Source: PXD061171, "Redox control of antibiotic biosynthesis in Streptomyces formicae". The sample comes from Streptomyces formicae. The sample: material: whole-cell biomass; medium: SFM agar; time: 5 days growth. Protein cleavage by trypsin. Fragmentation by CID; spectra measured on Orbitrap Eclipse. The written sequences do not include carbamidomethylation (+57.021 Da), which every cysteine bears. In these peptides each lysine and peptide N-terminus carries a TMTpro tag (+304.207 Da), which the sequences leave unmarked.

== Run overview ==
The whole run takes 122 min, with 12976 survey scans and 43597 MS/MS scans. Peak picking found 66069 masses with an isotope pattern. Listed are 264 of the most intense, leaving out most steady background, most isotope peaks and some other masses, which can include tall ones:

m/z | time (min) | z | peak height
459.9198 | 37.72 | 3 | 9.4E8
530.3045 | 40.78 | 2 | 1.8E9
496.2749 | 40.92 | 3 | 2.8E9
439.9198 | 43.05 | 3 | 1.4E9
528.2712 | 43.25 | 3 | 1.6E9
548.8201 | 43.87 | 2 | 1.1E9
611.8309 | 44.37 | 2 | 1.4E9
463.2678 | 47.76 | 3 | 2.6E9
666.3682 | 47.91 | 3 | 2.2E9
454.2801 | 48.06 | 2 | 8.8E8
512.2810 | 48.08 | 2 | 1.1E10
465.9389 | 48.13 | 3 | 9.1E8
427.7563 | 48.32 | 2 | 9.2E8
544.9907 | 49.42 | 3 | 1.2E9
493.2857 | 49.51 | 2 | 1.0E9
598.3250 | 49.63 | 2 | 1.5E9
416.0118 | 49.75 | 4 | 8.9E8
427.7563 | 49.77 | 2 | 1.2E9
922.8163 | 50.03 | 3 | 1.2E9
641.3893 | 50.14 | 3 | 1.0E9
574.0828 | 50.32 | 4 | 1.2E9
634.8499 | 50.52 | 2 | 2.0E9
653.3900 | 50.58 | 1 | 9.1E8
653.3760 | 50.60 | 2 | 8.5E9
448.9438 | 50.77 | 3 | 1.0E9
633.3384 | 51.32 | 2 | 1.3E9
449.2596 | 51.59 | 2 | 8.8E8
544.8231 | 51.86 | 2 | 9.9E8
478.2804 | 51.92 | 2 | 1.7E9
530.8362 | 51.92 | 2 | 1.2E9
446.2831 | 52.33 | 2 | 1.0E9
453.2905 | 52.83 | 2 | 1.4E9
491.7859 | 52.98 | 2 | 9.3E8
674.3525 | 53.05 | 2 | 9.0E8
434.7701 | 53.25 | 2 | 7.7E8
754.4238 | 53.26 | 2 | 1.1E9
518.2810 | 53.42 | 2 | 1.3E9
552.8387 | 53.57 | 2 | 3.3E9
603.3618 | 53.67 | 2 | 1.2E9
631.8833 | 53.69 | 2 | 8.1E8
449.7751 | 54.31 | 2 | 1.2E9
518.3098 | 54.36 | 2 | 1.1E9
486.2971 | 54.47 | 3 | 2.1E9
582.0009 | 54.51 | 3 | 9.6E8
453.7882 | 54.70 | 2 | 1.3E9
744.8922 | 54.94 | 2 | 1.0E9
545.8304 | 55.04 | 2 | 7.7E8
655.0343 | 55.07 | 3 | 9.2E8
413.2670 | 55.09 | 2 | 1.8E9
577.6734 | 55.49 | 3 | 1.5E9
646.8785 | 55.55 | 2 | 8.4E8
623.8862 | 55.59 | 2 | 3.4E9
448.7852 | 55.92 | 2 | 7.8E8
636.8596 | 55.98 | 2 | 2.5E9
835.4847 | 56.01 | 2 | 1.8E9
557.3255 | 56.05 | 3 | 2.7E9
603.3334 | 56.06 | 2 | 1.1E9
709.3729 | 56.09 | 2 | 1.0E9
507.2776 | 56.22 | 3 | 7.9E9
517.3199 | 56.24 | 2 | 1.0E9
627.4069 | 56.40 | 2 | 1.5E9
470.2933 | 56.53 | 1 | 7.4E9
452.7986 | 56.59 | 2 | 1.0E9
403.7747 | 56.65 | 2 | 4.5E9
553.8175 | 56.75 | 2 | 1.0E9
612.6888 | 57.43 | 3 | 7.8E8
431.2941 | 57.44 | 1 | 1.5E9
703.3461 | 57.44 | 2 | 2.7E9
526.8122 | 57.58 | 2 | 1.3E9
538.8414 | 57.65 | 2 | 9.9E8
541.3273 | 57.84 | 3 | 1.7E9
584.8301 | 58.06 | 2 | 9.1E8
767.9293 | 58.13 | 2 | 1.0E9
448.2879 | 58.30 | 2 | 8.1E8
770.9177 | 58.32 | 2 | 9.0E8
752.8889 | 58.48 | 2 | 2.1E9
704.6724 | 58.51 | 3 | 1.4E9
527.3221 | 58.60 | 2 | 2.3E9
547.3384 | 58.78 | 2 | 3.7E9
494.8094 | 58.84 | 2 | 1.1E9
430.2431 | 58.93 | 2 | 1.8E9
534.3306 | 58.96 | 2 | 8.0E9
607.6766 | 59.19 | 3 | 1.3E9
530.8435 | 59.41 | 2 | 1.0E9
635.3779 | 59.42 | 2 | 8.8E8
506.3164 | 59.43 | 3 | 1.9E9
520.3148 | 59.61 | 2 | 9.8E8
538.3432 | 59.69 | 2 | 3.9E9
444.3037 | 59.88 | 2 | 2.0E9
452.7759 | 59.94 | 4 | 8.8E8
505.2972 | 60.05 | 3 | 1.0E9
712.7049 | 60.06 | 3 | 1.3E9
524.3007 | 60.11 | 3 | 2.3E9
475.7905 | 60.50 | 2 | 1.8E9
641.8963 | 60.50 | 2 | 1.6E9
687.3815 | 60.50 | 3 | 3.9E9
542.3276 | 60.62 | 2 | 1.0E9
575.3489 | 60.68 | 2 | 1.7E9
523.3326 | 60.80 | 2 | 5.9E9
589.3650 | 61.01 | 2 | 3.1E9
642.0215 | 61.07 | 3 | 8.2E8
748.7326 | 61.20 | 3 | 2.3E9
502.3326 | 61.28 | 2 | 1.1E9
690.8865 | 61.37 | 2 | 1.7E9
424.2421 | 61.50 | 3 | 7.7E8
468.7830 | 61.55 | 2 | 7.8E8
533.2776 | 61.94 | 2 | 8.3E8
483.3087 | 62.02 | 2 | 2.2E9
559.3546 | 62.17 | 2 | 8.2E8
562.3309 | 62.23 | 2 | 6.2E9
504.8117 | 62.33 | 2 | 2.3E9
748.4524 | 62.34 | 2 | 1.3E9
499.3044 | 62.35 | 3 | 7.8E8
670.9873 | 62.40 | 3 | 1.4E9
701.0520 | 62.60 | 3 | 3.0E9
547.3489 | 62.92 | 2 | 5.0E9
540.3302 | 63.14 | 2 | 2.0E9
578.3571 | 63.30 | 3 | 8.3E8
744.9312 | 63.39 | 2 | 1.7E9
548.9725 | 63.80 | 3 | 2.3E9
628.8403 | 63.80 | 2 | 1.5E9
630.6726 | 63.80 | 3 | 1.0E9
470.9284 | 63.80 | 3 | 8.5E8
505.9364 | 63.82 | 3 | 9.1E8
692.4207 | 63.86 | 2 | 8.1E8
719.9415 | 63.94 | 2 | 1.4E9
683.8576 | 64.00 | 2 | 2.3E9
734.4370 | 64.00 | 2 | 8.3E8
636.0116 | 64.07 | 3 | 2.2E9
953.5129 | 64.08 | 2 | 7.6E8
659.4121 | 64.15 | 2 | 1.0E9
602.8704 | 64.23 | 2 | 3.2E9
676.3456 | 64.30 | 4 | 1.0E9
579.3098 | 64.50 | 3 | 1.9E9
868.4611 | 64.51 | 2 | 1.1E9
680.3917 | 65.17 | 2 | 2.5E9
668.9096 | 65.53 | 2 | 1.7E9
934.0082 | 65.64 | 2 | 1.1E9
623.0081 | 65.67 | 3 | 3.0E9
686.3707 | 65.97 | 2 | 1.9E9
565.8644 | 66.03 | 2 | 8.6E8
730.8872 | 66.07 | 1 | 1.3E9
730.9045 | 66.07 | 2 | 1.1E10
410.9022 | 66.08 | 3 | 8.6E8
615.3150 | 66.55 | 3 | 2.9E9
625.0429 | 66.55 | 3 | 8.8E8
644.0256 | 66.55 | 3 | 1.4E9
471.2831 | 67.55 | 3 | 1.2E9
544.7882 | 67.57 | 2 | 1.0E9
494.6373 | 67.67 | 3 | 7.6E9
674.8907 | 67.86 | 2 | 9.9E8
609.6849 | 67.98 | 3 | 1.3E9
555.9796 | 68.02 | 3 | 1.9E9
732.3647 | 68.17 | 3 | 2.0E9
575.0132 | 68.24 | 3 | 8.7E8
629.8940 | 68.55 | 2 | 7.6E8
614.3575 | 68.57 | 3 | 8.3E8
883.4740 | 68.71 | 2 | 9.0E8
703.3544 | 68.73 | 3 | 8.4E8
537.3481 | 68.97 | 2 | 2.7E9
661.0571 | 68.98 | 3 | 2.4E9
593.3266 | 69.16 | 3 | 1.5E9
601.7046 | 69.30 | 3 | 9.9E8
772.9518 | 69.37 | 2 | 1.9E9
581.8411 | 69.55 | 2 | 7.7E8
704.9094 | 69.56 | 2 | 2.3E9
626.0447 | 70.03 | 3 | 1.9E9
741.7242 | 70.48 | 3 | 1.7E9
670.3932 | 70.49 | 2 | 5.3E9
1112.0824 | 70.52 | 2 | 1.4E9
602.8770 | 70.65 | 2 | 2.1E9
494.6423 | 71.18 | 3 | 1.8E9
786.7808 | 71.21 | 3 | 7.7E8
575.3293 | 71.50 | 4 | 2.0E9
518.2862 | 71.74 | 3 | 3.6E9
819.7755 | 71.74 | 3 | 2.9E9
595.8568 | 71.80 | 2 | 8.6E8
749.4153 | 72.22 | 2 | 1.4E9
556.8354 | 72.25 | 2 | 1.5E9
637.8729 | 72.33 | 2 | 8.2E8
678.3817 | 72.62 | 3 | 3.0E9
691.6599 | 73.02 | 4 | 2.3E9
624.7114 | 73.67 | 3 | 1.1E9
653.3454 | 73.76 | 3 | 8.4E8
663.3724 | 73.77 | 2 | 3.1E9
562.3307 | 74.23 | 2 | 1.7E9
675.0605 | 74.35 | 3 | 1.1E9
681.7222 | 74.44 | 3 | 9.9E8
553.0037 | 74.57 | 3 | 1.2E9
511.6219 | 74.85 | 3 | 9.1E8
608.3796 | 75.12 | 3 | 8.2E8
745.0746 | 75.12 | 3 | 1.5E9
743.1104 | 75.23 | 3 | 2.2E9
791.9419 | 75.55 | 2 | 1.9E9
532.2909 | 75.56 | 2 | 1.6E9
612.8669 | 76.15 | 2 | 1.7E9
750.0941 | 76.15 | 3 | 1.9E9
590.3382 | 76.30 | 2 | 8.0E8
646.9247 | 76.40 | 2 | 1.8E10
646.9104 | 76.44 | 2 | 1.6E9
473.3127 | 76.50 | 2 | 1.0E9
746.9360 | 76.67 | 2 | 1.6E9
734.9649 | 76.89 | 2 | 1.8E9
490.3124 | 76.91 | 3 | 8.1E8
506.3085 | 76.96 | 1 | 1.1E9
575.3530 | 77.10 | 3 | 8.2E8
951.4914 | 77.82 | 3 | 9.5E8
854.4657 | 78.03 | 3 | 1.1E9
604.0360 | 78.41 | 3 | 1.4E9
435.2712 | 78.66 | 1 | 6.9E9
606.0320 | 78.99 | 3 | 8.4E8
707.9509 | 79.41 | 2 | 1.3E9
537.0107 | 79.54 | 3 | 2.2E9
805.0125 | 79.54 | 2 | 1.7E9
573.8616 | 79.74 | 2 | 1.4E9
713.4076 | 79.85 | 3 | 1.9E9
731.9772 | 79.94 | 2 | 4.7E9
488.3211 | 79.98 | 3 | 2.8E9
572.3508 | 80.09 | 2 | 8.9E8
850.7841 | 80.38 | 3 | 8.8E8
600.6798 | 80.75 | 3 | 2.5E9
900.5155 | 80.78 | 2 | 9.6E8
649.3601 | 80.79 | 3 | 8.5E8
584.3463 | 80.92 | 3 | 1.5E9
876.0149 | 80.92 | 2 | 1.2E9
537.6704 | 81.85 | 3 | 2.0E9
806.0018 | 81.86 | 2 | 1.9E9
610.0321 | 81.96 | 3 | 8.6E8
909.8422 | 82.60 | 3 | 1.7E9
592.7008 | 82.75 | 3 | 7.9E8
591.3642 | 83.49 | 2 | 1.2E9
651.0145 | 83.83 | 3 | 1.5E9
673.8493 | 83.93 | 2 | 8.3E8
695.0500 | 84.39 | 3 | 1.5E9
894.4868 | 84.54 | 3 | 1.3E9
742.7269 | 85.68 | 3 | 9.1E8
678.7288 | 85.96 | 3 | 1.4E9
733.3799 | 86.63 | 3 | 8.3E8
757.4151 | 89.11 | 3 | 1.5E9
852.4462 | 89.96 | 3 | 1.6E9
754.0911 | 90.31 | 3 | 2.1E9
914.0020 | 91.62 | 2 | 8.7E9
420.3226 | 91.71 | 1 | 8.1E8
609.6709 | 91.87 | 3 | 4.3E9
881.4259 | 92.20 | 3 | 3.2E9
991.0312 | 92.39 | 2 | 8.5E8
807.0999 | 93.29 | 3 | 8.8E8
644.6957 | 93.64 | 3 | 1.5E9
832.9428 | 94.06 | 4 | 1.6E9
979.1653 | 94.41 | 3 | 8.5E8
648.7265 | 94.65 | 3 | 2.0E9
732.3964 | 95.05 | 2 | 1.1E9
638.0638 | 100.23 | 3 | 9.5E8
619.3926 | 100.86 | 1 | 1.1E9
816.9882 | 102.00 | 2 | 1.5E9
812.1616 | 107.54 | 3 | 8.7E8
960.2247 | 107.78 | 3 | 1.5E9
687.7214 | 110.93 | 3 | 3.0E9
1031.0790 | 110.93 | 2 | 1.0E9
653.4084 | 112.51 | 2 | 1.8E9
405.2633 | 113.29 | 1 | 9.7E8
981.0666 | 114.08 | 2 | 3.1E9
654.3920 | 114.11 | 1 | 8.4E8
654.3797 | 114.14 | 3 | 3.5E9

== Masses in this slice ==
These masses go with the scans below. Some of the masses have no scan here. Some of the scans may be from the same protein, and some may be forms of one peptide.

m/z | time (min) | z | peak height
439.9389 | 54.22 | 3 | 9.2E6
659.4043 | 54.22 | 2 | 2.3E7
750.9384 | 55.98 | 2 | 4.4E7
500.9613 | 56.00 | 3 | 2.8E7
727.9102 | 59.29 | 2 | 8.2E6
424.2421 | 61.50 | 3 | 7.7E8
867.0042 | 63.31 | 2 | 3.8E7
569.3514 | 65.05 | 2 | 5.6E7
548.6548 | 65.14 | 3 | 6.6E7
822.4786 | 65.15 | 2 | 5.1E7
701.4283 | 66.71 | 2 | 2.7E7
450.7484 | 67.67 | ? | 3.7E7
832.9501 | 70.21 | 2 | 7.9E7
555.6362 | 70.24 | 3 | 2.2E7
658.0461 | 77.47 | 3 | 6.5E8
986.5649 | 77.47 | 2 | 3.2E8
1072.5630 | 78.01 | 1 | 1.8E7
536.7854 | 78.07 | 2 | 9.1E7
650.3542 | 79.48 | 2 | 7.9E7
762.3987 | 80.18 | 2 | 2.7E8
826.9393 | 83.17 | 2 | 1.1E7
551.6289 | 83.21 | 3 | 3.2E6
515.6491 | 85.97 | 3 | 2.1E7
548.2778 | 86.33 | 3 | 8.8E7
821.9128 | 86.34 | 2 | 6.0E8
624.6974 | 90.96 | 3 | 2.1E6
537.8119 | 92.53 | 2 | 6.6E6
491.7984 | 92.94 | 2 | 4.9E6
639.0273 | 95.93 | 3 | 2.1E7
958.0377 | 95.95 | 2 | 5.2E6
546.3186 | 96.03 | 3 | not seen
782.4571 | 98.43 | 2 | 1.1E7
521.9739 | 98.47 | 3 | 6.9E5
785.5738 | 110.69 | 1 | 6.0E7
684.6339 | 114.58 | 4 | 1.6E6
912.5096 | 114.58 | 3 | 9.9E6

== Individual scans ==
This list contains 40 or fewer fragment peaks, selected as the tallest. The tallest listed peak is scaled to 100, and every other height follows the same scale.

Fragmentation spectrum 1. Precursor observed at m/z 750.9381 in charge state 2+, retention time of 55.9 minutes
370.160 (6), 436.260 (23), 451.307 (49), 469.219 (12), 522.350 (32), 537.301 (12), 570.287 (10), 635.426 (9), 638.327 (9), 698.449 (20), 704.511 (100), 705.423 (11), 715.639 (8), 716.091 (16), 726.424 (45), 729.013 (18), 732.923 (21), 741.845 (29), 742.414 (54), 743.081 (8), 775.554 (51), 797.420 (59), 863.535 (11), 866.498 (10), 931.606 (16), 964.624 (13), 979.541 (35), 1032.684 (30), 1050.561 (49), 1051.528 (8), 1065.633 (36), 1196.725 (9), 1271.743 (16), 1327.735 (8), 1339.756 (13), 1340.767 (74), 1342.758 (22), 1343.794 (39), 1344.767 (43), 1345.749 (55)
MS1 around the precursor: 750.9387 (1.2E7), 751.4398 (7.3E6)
Fragment ions: 451.307 y1 +K; 522.350 y2 +A; 635.426 y3 +L; 863.535 y5 +NN; 1065.633 y7 +TT; 436.260 b1 +M; 537.301 b2 +T; 638.327 b3 +T; 979.541 b6 +NNL; 1050.561 b7 +A; 742.414 precursor-NH3 2+
Proposed sequence: MTTNNLAK, almost certain, 99%
From: Dimethylglycine oxidase (KY5_1140, A0A291Q3R3)

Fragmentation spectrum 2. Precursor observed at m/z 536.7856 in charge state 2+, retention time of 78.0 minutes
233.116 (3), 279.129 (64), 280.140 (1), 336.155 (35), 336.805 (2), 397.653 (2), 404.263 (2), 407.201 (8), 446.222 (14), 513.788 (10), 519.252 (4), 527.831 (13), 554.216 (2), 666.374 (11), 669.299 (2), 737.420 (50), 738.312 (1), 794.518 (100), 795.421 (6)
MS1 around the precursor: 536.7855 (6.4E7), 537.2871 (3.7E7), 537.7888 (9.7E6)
Fragment ions: 279.129 y2 +PY; 336.155 y3 +G; 407.201 y4 +A; 669.299 y6 +DF; 666.374 b3 +VDF; 737.420 b4 +A
Proposed sequence: VDFAGPY, almost certain, 98%
From: Glutamate-binding protein of ABC transporter system (KY5_5909c, A0A291QHD0)

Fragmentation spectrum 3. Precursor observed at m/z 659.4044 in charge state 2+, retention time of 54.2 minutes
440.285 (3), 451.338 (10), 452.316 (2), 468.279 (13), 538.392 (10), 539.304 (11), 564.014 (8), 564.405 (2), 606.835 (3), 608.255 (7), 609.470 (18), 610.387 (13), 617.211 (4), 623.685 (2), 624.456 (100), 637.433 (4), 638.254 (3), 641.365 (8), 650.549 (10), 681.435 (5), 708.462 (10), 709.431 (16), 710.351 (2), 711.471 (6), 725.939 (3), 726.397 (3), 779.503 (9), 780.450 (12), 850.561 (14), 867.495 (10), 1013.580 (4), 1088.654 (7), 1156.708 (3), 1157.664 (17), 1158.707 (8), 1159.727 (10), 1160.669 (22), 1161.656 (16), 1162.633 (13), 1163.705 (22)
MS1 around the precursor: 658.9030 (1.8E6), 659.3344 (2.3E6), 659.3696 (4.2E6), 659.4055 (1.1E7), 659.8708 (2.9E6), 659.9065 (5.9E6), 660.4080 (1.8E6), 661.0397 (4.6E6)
Fragment ions: 451.338 y1 +K; 708.462 y4 +VAS; 779.503 y5 +A; 850.561 y6 +A; 468.279 b1 +Y; 539.304 b2 +A; 709.431 b4 +AV; 780.450 b5 +A; 867.495 b6 +S; 440.285 a1; 681.435 a4
Proposed sequence: YAAVASK, almost certain, 99%
From: AclJ (KY5_7520, A0A291QLU5)

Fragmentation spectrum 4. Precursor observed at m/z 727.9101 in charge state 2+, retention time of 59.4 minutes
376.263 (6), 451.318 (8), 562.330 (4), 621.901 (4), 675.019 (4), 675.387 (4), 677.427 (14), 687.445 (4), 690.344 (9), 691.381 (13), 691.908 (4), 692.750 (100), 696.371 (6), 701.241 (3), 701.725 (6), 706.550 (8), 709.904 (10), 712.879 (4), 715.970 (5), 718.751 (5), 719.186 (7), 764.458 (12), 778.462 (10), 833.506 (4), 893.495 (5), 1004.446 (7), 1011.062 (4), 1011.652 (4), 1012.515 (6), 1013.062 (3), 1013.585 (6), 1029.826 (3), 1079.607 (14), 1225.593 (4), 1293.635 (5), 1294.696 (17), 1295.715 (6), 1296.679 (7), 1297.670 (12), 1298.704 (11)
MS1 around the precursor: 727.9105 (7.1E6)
Fragment ions: 451.318 y1 +K; 677.427 y3 +PE; 764.458 y4 +S; 893.495 y5 +E; 1079.607 y6 +W; 376.263 b1 +A; 562.330 b2 +W; 691.381 b3 +E
Proposed sequence: AWESPEK, almost certain, 99%
From: Uncharacterized protein (KY5_6373, A0A291QI48)

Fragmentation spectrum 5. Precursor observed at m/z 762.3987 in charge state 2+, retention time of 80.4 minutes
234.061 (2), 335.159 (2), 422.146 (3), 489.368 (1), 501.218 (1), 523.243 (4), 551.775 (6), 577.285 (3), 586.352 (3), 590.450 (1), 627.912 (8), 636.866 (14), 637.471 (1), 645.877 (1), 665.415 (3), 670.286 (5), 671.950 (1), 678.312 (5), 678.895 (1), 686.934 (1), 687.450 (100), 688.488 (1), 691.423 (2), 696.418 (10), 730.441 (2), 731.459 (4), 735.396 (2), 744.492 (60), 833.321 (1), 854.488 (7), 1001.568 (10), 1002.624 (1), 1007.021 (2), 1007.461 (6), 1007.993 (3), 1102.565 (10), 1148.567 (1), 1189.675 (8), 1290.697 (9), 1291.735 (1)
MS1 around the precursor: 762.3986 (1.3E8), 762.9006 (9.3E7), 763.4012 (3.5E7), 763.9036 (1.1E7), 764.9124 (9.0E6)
Fragment ions: 335.159 y3 +TTN; 523.243 y5 +TS; 670.286 y6 +F; 1148.567 y10; 691.423 b4; 854.488 b5 +Y; 1001.568 b6 +F; 1189.675 b8 +TS; 1290.697 b9 +T
Proposed sequence: ALTTYFTSTTN, almost certain, 99%
From: Neutral metalloproteinase (KY5_0630c, A0A291Q2C1)

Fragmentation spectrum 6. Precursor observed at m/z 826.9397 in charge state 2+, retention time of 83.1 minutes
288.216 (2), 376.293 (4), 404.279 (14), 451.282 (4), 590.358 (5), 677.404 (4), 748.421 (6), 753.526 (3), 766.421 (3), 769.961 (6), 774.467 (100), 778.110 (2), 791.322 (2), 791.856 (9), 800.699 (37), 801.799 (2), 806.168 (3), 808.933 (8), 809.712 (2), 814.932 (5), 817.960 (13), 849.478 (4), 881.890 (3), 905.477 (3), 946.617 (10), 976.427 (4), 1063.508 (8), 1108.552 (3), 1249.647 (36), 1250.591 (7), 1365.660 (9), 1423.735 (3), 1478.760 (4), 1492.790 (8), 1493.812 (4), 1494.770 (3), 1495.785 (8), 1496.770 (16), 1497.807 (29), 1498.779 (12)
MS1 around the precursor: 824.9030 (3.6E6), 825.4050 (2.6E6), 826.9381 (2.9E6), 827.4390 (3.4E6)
Fragment ions: 1063.508 y9; 404.279 b1 +V; 590.358 b2 +W; 677.404 b3 +S; 748.421 b4 +A; 849.478 b5 +T; 1365.660 b9; 1478.760 b10 +L; 376.293 a1
Proposed sequence: VWSATSWNELR, almost certain, 99%
From: Pyruvate dehydrogenase E1 component (KY5_2447, A0A291Q7I9)

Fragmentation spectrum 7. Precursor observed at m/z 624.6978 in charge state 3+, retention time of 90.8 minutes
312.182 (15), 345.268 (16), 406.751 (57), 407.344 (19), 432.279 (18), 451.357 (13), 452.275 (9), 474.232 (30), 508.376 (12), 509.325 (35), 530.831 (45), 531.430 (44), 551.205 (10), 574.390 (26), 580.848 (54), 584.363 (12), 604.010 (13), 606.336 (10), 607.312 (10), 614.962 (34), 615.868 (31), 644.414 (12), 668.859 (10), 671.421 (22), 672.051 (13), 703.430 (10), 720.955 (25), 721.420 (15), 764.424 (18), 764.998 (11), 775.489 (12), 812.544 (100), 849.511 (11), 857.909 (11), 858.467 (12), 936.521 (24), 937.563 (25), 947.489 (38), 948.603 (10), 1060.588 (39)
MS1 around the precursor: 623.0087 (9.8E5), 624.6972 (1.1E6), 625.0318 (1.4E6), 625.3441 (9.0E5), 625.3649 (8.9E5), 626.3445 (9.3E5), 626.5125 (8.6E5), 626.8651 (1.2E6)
Fragment ions: 644.414 y6; 406.751 y8 2+ +PA; 574.390 b3 +AVV; 703.430 b4 +E; 947.489 b6 +ED; 1060.588 b7 +L
Proposed sequence: AVVEEDLPAIVSAVR, highly likely, 90%
From: Hydrolase of the alpha/beta superfamily (KY5_2202c, A0A291Q600)

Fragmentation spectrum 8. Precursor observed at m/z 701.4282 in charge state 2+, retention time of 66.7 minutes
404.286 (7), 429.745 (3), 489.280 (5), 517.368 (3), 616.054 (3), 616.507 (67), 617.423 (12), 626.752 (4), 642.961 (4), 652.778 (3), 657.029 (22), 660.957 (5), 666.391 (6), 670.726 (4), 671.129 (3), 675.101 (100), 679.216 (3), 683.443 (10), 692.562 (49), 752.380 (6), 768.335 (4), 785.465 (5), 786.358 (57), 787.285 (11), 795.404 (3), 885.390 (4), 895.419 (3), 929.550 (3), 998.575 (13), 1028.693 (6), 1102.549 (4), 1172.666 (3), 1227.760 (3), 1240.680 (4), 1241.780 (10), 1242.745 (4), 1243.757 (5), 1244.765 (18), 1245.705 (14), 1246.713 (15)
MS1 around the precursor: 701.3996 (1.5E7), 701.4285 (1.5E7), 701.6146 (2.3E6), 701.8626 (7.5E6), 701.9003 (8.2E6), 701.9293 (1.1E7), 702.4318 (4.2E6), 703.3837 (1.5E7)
Fragment ions: 785.465 y8; 998.575 y10 +NV; 404.286 b1 +V; 929.550 b6; 1227.760 b10
Proposed sequence: VNVQLAVGAAR, highly likely, 90%
From: 4-diphosphocytidyl-2-C-methyl-D-erythritol kinase (ispE, A0A291QA46)

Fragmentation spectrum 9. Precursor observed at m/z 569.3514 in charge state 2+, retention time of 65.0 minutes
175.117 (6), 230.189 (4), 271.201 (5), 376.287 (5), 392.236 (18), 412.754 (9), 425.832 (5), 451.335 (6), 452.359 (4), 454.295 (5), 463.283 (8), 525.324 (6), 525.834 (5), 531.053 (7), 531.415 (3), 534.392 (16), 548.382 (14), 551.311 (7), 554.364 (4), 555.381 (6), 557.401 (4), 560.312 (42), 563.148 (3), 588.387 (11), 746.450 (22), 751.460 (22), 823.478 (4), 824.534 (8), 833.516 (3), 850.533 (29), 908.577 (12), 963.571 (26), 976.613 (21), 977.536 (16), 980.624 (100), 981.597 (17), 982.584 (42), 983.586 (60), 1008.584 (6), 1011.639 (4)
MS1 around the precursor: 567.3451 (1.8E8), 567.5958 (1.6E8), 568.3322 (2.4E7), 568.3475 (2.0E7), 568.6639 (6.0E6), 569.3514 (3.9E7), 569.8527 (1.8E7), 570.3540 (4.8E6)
Fragment ions: 175.117 y1 +R; 746.450 y6; 392.236 b1 +S; 588.387 b3 +PV; 751.460 b4 +Y; 850.533 b5 +V; 963.571 b6 +L
Proposed sequence: SPVYVLR, almost certain, 99%
From: TraB protein (KY5_2571, A0A291Q7A6)

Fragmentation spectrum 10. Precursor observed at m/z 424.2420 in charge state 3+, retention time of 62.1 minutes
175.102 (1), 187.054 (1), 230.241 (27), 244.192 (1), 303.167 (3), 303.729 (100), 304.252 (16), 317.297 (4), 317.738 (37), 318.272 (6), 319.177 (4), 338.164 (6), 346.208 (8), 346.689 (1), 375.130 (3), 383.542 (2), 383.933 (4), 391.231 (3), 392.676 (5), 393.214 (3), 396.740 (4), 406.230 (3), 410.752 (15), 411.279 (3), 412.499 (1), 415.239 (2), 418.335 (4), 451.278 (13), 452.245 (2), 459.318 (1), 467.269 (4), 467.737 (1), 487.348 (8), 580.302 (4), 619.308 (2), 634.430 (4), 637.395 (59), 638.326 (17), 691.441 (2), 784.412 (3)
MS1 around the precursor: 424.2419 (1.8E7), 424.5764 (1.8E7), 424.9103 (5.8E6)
Fragment ions: 451.278 y3 +LYR; 580.302 y4 +E; 346.208 b3 2+ +ERT; 467.269 b5 2+ +EL
Proposed sequence: ERTELYR, about even, 45%; or none of these, about even, 55%
From: Putative regulatory protein (AfsR-like protein) (KY5_6017, A0A291QHX0), if the peptide is right

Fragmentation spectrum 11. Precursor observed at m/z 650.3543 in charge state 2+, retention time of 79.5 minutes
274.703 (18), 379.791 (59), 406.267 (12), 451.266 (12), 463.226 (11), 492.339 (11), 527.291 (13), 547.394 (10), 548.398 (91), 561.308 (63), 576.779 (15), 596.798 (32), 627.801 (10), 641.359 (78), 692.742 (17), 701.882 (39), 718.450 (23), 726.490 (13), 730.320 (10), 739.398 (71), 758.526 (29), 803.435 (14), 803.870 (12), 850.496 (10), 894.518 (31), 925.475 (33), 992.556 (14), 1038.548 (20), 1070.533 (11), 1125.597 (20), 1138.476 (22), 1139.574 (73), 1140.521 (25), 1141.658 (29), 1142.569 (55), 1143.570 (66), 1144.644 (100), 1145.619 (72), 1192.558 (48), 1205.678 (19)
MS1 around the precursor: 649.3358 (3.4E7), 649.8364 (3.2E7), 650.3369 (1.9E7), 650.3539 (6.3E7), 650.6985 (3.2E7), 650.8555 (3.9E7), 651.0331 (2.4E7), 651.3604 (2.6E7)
Fragment ions: 561.308 y4; 406.267 b1 +T; 739.398 b4 +GFE; 925.475 b5 +W; 1038.548 b6 +L; 1125.597 b7 +S; 641.359 precursor-H2O 2+
Proposed sequence: TGFEWLSR, almost certain, 99%
From: Lysophospholipase, Monoglyceride lipase, putative (KY5_7181, A0A291QKG1)

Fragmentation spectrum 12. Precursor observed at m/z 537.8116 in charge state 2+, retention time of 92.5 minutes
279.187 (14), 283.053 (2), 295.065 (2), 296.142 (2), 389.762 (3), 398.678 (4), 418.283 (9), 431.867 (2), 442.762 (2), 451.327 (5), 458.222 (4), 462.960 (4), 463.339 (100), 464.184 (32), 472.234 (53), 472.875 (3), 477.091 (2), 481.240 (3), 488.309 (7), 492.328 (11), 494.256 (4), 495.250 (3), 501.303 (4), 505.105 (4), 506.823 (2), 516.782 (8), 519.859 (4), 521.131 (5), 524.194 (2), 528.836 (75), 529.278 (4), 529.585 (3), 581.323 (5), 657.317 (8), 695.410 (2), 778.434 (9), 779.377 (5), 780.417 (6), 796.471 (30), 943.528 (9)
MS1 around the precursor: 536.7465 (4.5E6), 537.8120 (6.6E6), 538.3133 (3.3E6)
Fragment ions: 494.256 y5; 657.317 y6 +Y; 418.283 b1 +I; 695.410 b4 +YGG; 796.471 b5 +T; 943.528 b6 +F; 778.434 b5-H2O; 529.278 precursor-NH3 2+
Proposed sequence: IYGGTFL, almost certain, 99%
From: Transketolase (KY5_1859, A0A291Q5W8)

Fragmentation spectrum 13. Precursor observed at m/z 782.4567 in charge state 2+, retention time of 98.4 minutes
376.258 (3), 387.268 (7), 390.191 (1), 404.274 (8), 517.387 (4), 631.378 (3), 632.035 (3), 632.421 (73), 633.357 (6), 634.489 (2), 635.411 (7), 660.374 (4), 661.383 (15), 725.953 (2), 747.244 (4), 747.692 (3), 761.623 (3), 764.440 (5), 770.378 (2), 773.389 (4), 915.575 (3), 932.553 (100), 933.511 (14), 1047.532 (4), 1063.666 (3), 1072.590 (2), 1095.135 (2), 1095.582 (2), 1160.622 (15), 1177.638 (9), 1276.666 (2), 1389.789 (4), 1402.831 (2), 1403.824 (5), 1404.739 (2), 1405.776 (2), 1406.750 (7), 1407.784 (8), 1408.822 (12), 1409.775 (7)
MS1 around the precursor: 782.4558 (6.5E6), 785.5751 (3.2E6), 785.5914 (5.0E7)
Fragment ions: 387.268 y3 +VLR; 932.553 y8; 1047.532 y9 +D; 1160.622 y10 +L; 404.274 b1 +V; 517.387 b2 +L; 915.575 b6; 1177.638 b8 +FD; 1276.666 b9 +V; 1389.789 b10 +L; 631.378 y5-H2O
Proposed sequence: VLDPSVFDVLR, almost certain, 99%
From: UTP--glucose-1-phosphate uridylyltransferase (KY5_3383c, A0A291Q9L7)

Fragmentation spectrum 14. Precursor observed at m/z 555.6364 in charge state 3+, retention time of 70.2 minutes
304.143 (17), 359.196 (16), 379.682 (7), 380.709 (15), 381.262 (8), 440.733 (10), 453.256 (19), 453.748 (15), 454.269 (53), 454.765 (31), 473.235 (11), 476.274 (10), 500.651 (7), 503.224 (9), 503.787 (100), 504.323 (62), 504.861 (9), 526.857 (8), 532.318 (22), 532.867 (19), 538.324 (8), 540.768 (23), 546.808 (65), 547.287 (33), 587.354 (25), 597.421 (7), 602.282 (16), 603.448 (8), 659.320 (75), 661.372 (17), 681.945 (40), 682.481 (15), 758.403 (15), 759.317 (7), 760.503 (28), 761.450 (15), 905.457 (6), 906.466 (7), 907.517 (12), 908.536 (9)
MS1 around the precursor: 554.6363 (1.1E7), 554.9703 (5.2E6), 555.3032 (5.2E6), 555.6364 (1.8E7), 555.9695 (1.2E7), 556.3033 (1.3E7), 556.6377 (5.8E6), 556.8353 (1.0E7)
Fragment ions: 359.196 y3 +PSR; 473.235 y4 +N; 602.282 y5 +E; 659.320 y6 +G; 758.403 y7 +V; 379.682 y7 2+; 905.457 y8 +F; 661.372 b4; 907.517 b6 +VF; 906.466 y8 isotope
Proposed sequence: ADGIVFVGENPSR, almost certain, 99%
From: Proteasome subunit alpha (prcA, A0A291Q4N4)

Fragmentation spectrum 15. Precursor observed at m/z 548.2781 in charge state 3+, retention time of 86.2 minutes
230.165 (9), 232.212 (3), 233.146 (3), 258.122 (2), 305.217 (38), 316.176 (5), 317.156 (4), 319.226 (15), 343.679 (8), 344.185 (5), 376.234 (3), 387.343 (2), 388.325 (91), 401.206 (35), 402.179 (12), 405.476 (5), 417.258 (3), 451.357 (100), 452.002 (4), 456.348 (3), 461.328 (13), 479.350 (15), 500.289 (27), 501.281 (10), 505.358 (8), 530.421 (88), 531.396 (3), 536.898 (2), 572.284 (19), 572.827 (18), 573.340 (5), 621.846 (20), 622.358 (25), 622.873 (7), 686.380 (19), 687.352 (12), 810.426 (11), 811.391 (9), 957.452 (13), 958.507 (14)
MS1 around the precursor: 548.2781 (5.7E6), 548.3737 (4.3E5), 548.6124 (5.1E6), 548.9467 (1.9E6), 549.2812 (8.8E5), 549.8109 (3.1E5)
Fragment ions: 401.206 y3 +PER; 500.289 y4 +V; 686.380 y5 +W; 343.679 y5 2+; 810.426 b5; 957.452 b6 +F; 305.217 intact tag; 344.185 y5 2+ isotope
Proposed sequence: EGFDGFWVPER, highly likely, 90%
From: Oxidoreductase (KY5_6677, A0A291QJS7)

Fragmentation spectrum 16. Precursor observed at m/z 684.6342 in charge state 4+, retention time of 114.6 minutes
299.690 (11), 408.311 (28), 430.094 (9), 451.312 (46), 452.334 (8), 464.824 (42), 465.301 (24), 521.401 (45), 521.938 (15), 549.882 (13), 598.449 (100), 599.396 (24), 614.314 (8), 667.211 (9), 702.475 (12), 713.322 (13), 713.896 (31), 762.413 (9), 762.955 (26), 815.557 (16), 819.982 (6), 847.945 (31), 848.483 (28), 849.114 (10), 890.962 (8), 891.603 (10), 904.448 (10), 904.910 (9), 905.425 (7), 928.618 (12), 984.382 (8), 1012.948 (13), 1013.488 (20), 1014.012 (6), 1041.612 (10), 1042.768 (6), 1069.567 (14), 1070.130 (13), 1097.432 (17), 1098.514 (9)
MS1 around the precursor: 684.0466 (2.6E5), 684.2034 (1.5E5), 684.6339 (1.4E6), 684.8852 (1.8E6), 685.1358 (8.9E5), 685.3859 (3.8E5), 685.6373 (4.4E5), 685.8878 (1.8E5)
Fragment ions: 451.312 y1 +K; 299.690 y2 2+ +F; 847.945 y11 2+; 904.448 y12 2+ +L; 702.475 b4; 815.557 b5 +L; 928.618 b6 +L
Proposed sequence: IVANLLLGEQDFYDEIFK, highly likely, 90%
From: Multifunctional 2-oxoglutarate metabolism enzyme (KY5_5413c, A0A291QFE9)

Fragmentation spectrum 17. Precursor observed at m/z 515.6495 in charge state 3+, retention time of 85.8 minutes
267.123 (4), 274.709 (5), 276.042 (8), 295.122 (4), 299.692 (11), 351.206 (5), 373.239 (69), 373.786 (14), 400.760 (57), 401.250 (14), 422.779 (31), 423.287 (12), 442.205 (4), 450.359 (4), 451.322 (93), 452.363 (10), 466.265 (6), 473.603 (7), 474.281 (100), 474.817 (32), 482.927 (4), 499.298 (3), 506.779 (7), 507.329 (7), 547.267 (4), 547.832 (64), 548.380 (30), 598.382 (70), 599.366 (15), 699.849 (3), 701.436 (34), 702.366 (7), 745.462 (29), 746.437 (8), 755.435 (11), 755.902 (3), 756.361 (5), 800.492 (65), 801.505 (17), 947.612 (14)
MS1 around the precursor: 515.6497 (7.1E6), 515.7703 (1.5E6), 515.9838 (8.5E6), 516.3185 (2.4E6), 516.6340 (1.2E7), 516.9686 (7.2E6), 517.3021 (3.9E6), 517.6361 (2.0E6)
Fragment ions: 451.322 y1 +K; 598.382 y2 +F; 299.692 y2 2+; 745.462 y3 +F; 373.239 y3 2+; 422.779 y4 2+ +V; 701.436 b4; 800.492 b5 +V; 423.287 y4 2+ isotope; 801.505 b5 isotope
Proposed sequence: AEPVVFFK, highly likely, 95%
From: 2-hydroxyhepta-2,4-diene-1,7-dioate isomerase (KY5_3012c, A0A291Q8A1)

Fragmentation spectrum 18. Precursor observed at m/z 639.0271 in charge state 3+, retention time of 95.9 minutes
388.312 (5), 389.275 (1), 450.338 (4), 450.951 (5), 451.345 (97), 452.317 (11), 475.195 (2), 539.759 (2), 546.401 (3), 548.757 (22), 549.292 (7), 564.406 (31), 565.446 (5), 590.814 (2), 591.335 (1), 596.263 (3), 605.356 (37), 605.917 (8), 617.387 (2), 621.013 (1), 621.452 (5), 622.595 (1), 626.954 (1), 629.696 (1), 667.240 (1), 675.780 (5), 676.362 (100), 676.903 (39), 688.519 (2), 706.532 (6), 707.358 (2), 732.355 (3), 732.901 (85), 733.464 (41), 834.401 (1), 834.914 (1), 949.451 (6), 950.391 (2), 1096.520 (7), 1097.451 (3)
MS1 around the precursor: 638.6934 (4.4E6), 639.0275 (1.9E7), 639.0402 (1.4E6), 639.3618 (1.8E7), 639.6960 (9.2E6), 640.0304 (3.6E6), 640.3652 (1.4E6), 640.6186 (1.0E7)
Fragment ions: 564.406 y2 +LK; 676.903 y10 2+; 949.451 b6; 1096.520 b7 +F; 546.401 y2-H2O; 732.901 y11-NH3 2+
Proposed sequence: EEDVDGFLAALK, highly likely, 90%
From: Low-specificity L-threonine aldolase (KY5_0903c, A0A291Q2E9)

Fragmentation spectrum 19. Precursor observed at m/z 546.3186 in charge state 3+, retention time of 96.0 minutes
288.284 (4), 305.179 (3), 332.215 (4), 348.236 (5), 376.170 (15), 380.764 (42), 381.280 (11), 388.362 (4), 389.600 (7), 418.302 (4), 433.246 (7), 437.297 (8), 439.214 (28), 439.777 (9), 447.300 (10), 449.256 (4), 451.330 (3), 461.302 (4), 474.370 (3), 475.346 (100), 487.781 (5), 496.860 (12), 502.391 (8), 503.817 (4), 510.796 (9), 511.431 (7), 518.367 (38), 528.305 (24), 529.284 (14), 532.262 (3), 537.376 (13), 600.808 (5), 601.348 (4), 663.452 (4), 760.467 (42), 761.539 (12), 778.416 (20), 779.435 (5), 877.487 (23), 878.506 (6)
Fragment ions: 332.215 y6 2+; 760.467 y7 +P; 487.781 y9 2+ +DV; 601.348 y12 2+ +AGV; 778.416 b5; 877.487 b6 +V; 528.305 y10-H2O 2+
Proposed sequence: MAGVDVPLLPLAH, more likely than not, 75%; or none of these, less likely, 25%
From: Dimethylglycine oxidase (KY5_1140, A0A291Q3R3), if the peptide is right

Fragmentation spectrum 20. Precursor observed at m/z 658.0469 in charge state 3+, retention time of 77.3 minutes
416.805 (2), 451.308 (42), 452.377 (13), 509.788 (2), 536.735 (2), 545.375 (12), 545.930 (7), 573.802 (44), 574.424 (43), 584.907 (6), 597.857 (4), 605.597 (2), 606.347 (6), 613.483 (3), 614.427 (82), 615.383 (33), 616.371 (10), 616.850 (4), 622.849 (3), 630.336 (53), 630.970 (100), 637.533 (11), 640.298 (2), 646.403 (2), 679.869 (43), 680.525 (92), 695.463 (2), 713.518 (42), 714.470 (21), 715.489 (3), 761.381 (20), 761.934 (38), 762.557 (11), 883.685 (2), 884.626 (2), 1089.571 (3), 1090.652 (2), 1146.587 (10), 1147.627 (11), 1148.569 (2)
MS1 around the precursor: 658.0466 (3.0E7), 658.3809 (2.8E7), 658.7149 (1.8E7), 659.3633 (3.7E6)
Fragment ions: 451.308 y1 +K; 646.403 b3 +VEL; 1089.571 b8; 1146.587 b9 +G
Proposed sequence: VELGEADAGIVYK, highly likely, 90%
From: Molybdenum ABC transporter, periplasmic molybdenum-binding protein ModA (KY5_2512c, A0A291Q6W7)

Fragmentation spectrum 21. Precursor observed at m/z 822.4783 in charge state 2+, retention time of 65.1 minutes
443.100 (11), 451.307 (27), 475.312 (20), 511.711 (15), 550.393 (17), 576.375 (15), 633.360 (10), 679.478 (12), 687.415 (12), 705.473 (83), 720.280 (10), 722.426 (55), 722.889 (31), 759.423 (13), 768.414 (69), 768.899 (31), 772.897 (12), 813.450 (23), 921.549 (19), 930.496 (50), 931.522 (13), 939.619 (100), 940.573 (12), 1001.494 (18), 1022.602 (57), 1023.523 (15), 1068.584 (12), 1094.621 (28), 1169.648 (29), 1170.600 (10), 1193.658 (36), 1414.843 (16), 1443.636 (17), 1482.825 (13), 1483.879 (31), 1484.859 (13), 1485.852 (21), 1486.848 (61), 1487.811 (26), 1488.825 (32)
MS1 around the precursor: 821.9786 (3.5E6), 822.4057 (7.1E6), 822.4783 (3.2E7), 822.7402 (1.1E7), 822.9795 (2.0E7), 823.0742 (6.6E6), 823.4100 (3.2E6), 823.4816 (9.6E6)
Fragment ions: 451.307 y1 +K; 550.393 y2 +V; 1068.584 y6; 1169.648 y7 +T; 475.312 b2 +GI; 576.375 b3 +T; 1094.621 b7; 1193.658 b8 +V; 921.549 y5-H2O; 633.360 y8-NH3 2+; 687.415 b4-H2O; 813.450 precursor-H2O 2+
Proposed sequence: GITEPYEVK, almost certain, 99%
From: 4-hydroxyphenylpyruvate dioxygenase (KY5_3070c, A0A291Q949)

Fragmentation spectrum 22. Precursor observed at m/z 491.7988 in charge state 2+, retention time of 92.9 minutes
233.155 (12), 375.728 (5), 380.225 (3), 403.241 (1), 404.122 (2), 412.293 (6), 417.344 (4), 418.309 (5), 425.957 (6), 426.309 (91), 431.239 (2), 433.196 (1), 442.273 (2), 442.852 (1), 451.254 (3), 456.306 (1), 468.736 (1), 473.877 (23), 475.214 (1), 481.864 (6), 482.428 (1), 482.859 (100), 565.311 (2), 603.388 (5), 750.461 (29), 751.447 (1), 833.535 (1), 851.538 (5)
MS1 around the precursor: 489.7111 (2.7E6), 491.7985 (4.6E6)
Fragment ions: 233.155 y2 +TL; 380.225 y3 +F; 451.254 y4 +A; 565.311 y6 +GG; 418.309 b1 +L; 603.388 b4 +GGA; 750.461 b5 +F
Proposed sequence: LGGAFTL, almost certain, 99%
From: Putative sporulation-control protein (KY5_1696, A0A291Q5K7)

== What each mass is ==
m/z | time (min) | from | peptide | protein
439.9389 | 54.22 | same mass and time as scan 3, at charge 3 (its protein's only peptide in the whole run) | YAAVASK | AclJ (A0A291QLU5) (rests on one peptide)
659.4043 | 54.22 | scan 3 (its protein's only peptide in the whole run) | YAAVASK | AclJ (A0A291QLU5) (rests on one peptide)
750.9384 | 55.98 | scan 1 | MTTNNLAK | Dimethylglycine oxidase (A0A291Q3R3)
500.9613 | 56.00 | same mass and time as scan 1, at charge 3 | MTTNNLAK | Dimethylglycine oxidase (A0A291Q3R3)
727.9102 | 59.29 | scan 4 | AWESPEK | Uncharacterized protein (A0A291QI48)
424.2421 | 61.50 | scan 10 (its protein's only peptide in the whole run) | ERTELYR (only a guess) | Putative regulatory protein (AfsR-like protein) (A0A291QHX0), if the peptide is right (rests on one peptide)
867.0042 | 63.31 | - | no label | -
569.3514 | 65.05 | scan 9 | SPVYVLR | TraB protein (A0A291Q7A6)
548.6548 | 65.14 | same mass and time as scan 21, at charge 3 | GITEPYEVK | 4-hydroxyphenylpyruvate dioxygenase (A0A291Q949)
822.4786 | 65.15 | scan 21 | GITEPYEVK | 4-hydroxyphenylpyruvate dioxygenase (A0A291Q949)
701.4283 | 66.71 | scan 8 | VNVQLAVGAAR | ispE
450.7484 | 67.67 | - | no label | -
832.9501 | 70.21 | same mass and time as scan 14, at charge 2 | ADGIVFVGENPSR | prcA
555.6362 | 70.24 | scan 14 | ADGIVFVGENPSR | prcA
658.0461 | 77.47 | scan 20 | VELGEADAGIVYK | Molybdenum ABC transporter, periplasmic molybdenum-binding protein ModA (A0A291Q6W7)
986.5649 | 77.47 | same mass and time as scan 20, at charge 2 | VELGEADAGIVYK | Molybdenum ABC transporter, periplasmic molybdenum-binding protein ModA (A0A291Q6W7)
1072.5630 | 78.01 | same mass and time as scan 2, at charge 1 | VDFAGPY | Glutamate-binding protein of ABC transporter system (A0A291QHD0)
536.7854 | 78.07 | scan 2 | VDFAGPY | Glutamate-binding protein of ABC transporter system (A0A291QHD0)
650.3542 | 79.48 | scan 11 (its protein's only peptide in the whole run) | TGFEWLSR | Lysophospholipase, Monoglyceride lipase, putative (A0A291QKG1) (rests on one peptide)
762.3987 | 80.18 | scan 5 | ALTTYFTSTTN | Neutral metalloproteinase (A0A291Q2C1)
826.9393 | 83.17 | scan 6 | VWSATSWNELR | Pyruvate dehydrogenase E1 component (A0A291Q7I9)
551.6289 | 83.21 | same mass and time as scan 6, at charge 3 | VWSATSWNELR | Pyruvate dehydrogenase E1 component (A0A291Q7I9)
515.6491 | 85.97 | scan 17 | AEPVVFFK | 2-hydroxyhepta-2,4-diene-1,7-dioate isomerase (A0A291Q8A1)
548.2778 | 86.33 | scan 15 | EGFDGFWVPER | Oxidoreductase (A0A291QJS7)
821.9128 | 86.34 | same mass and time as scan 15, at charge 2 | EGFDGFWVPER | Oxidoreductase (A0A291QJS7)
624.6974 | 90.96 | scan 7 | AVVEEDLPAIVSAVR | Hydrolase of the alpha/beta superfamily (A0A291Q600)
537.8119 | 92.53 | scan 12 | IYGGTFL | Transketolase (A0A291Q5W8)
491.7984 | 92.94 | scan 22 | LGGAFTL | Putative sporulation-control protein (A0A291Q5K7)
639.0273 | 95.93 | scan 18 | EEDVDGFLAALK | Low-specificity L-threonine aldolase (A0A291Q2E9)
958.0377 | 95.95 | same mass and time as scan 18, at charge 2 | EEDVDGFLAALK | Low-specificity L-threonine aldolase (A0A291Q2E9)
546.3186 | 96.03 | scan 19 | MAGVDVPLLPLAH (uncertain) | Dimethylglycine oxidase (A0A291Q3R3), if the peptide is right
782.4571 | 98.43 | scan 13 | VLDPSVFDVLR | UTP--glucose-1-phosphate uridylyltransferase (A0A291Q9L7)
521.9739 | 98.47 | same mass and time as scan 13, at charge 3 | VLDPSVFDVLR | UTP--glucose-1-phosphate uridylyltransferase (A0A291Q9L7)
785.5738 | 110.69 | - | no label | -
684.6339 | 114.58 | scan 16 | IVANLLLGEQDFYDEIFK | Multifunctional 2-oxoglutarate metabolism enzyme (A0A291QFE9)
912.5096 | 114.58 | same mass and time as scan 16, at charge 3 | IVANLLLGEQDFYDEIFK | Multifunctional 2-oxoglutarate metabolism enzyme (A0A291QFE9)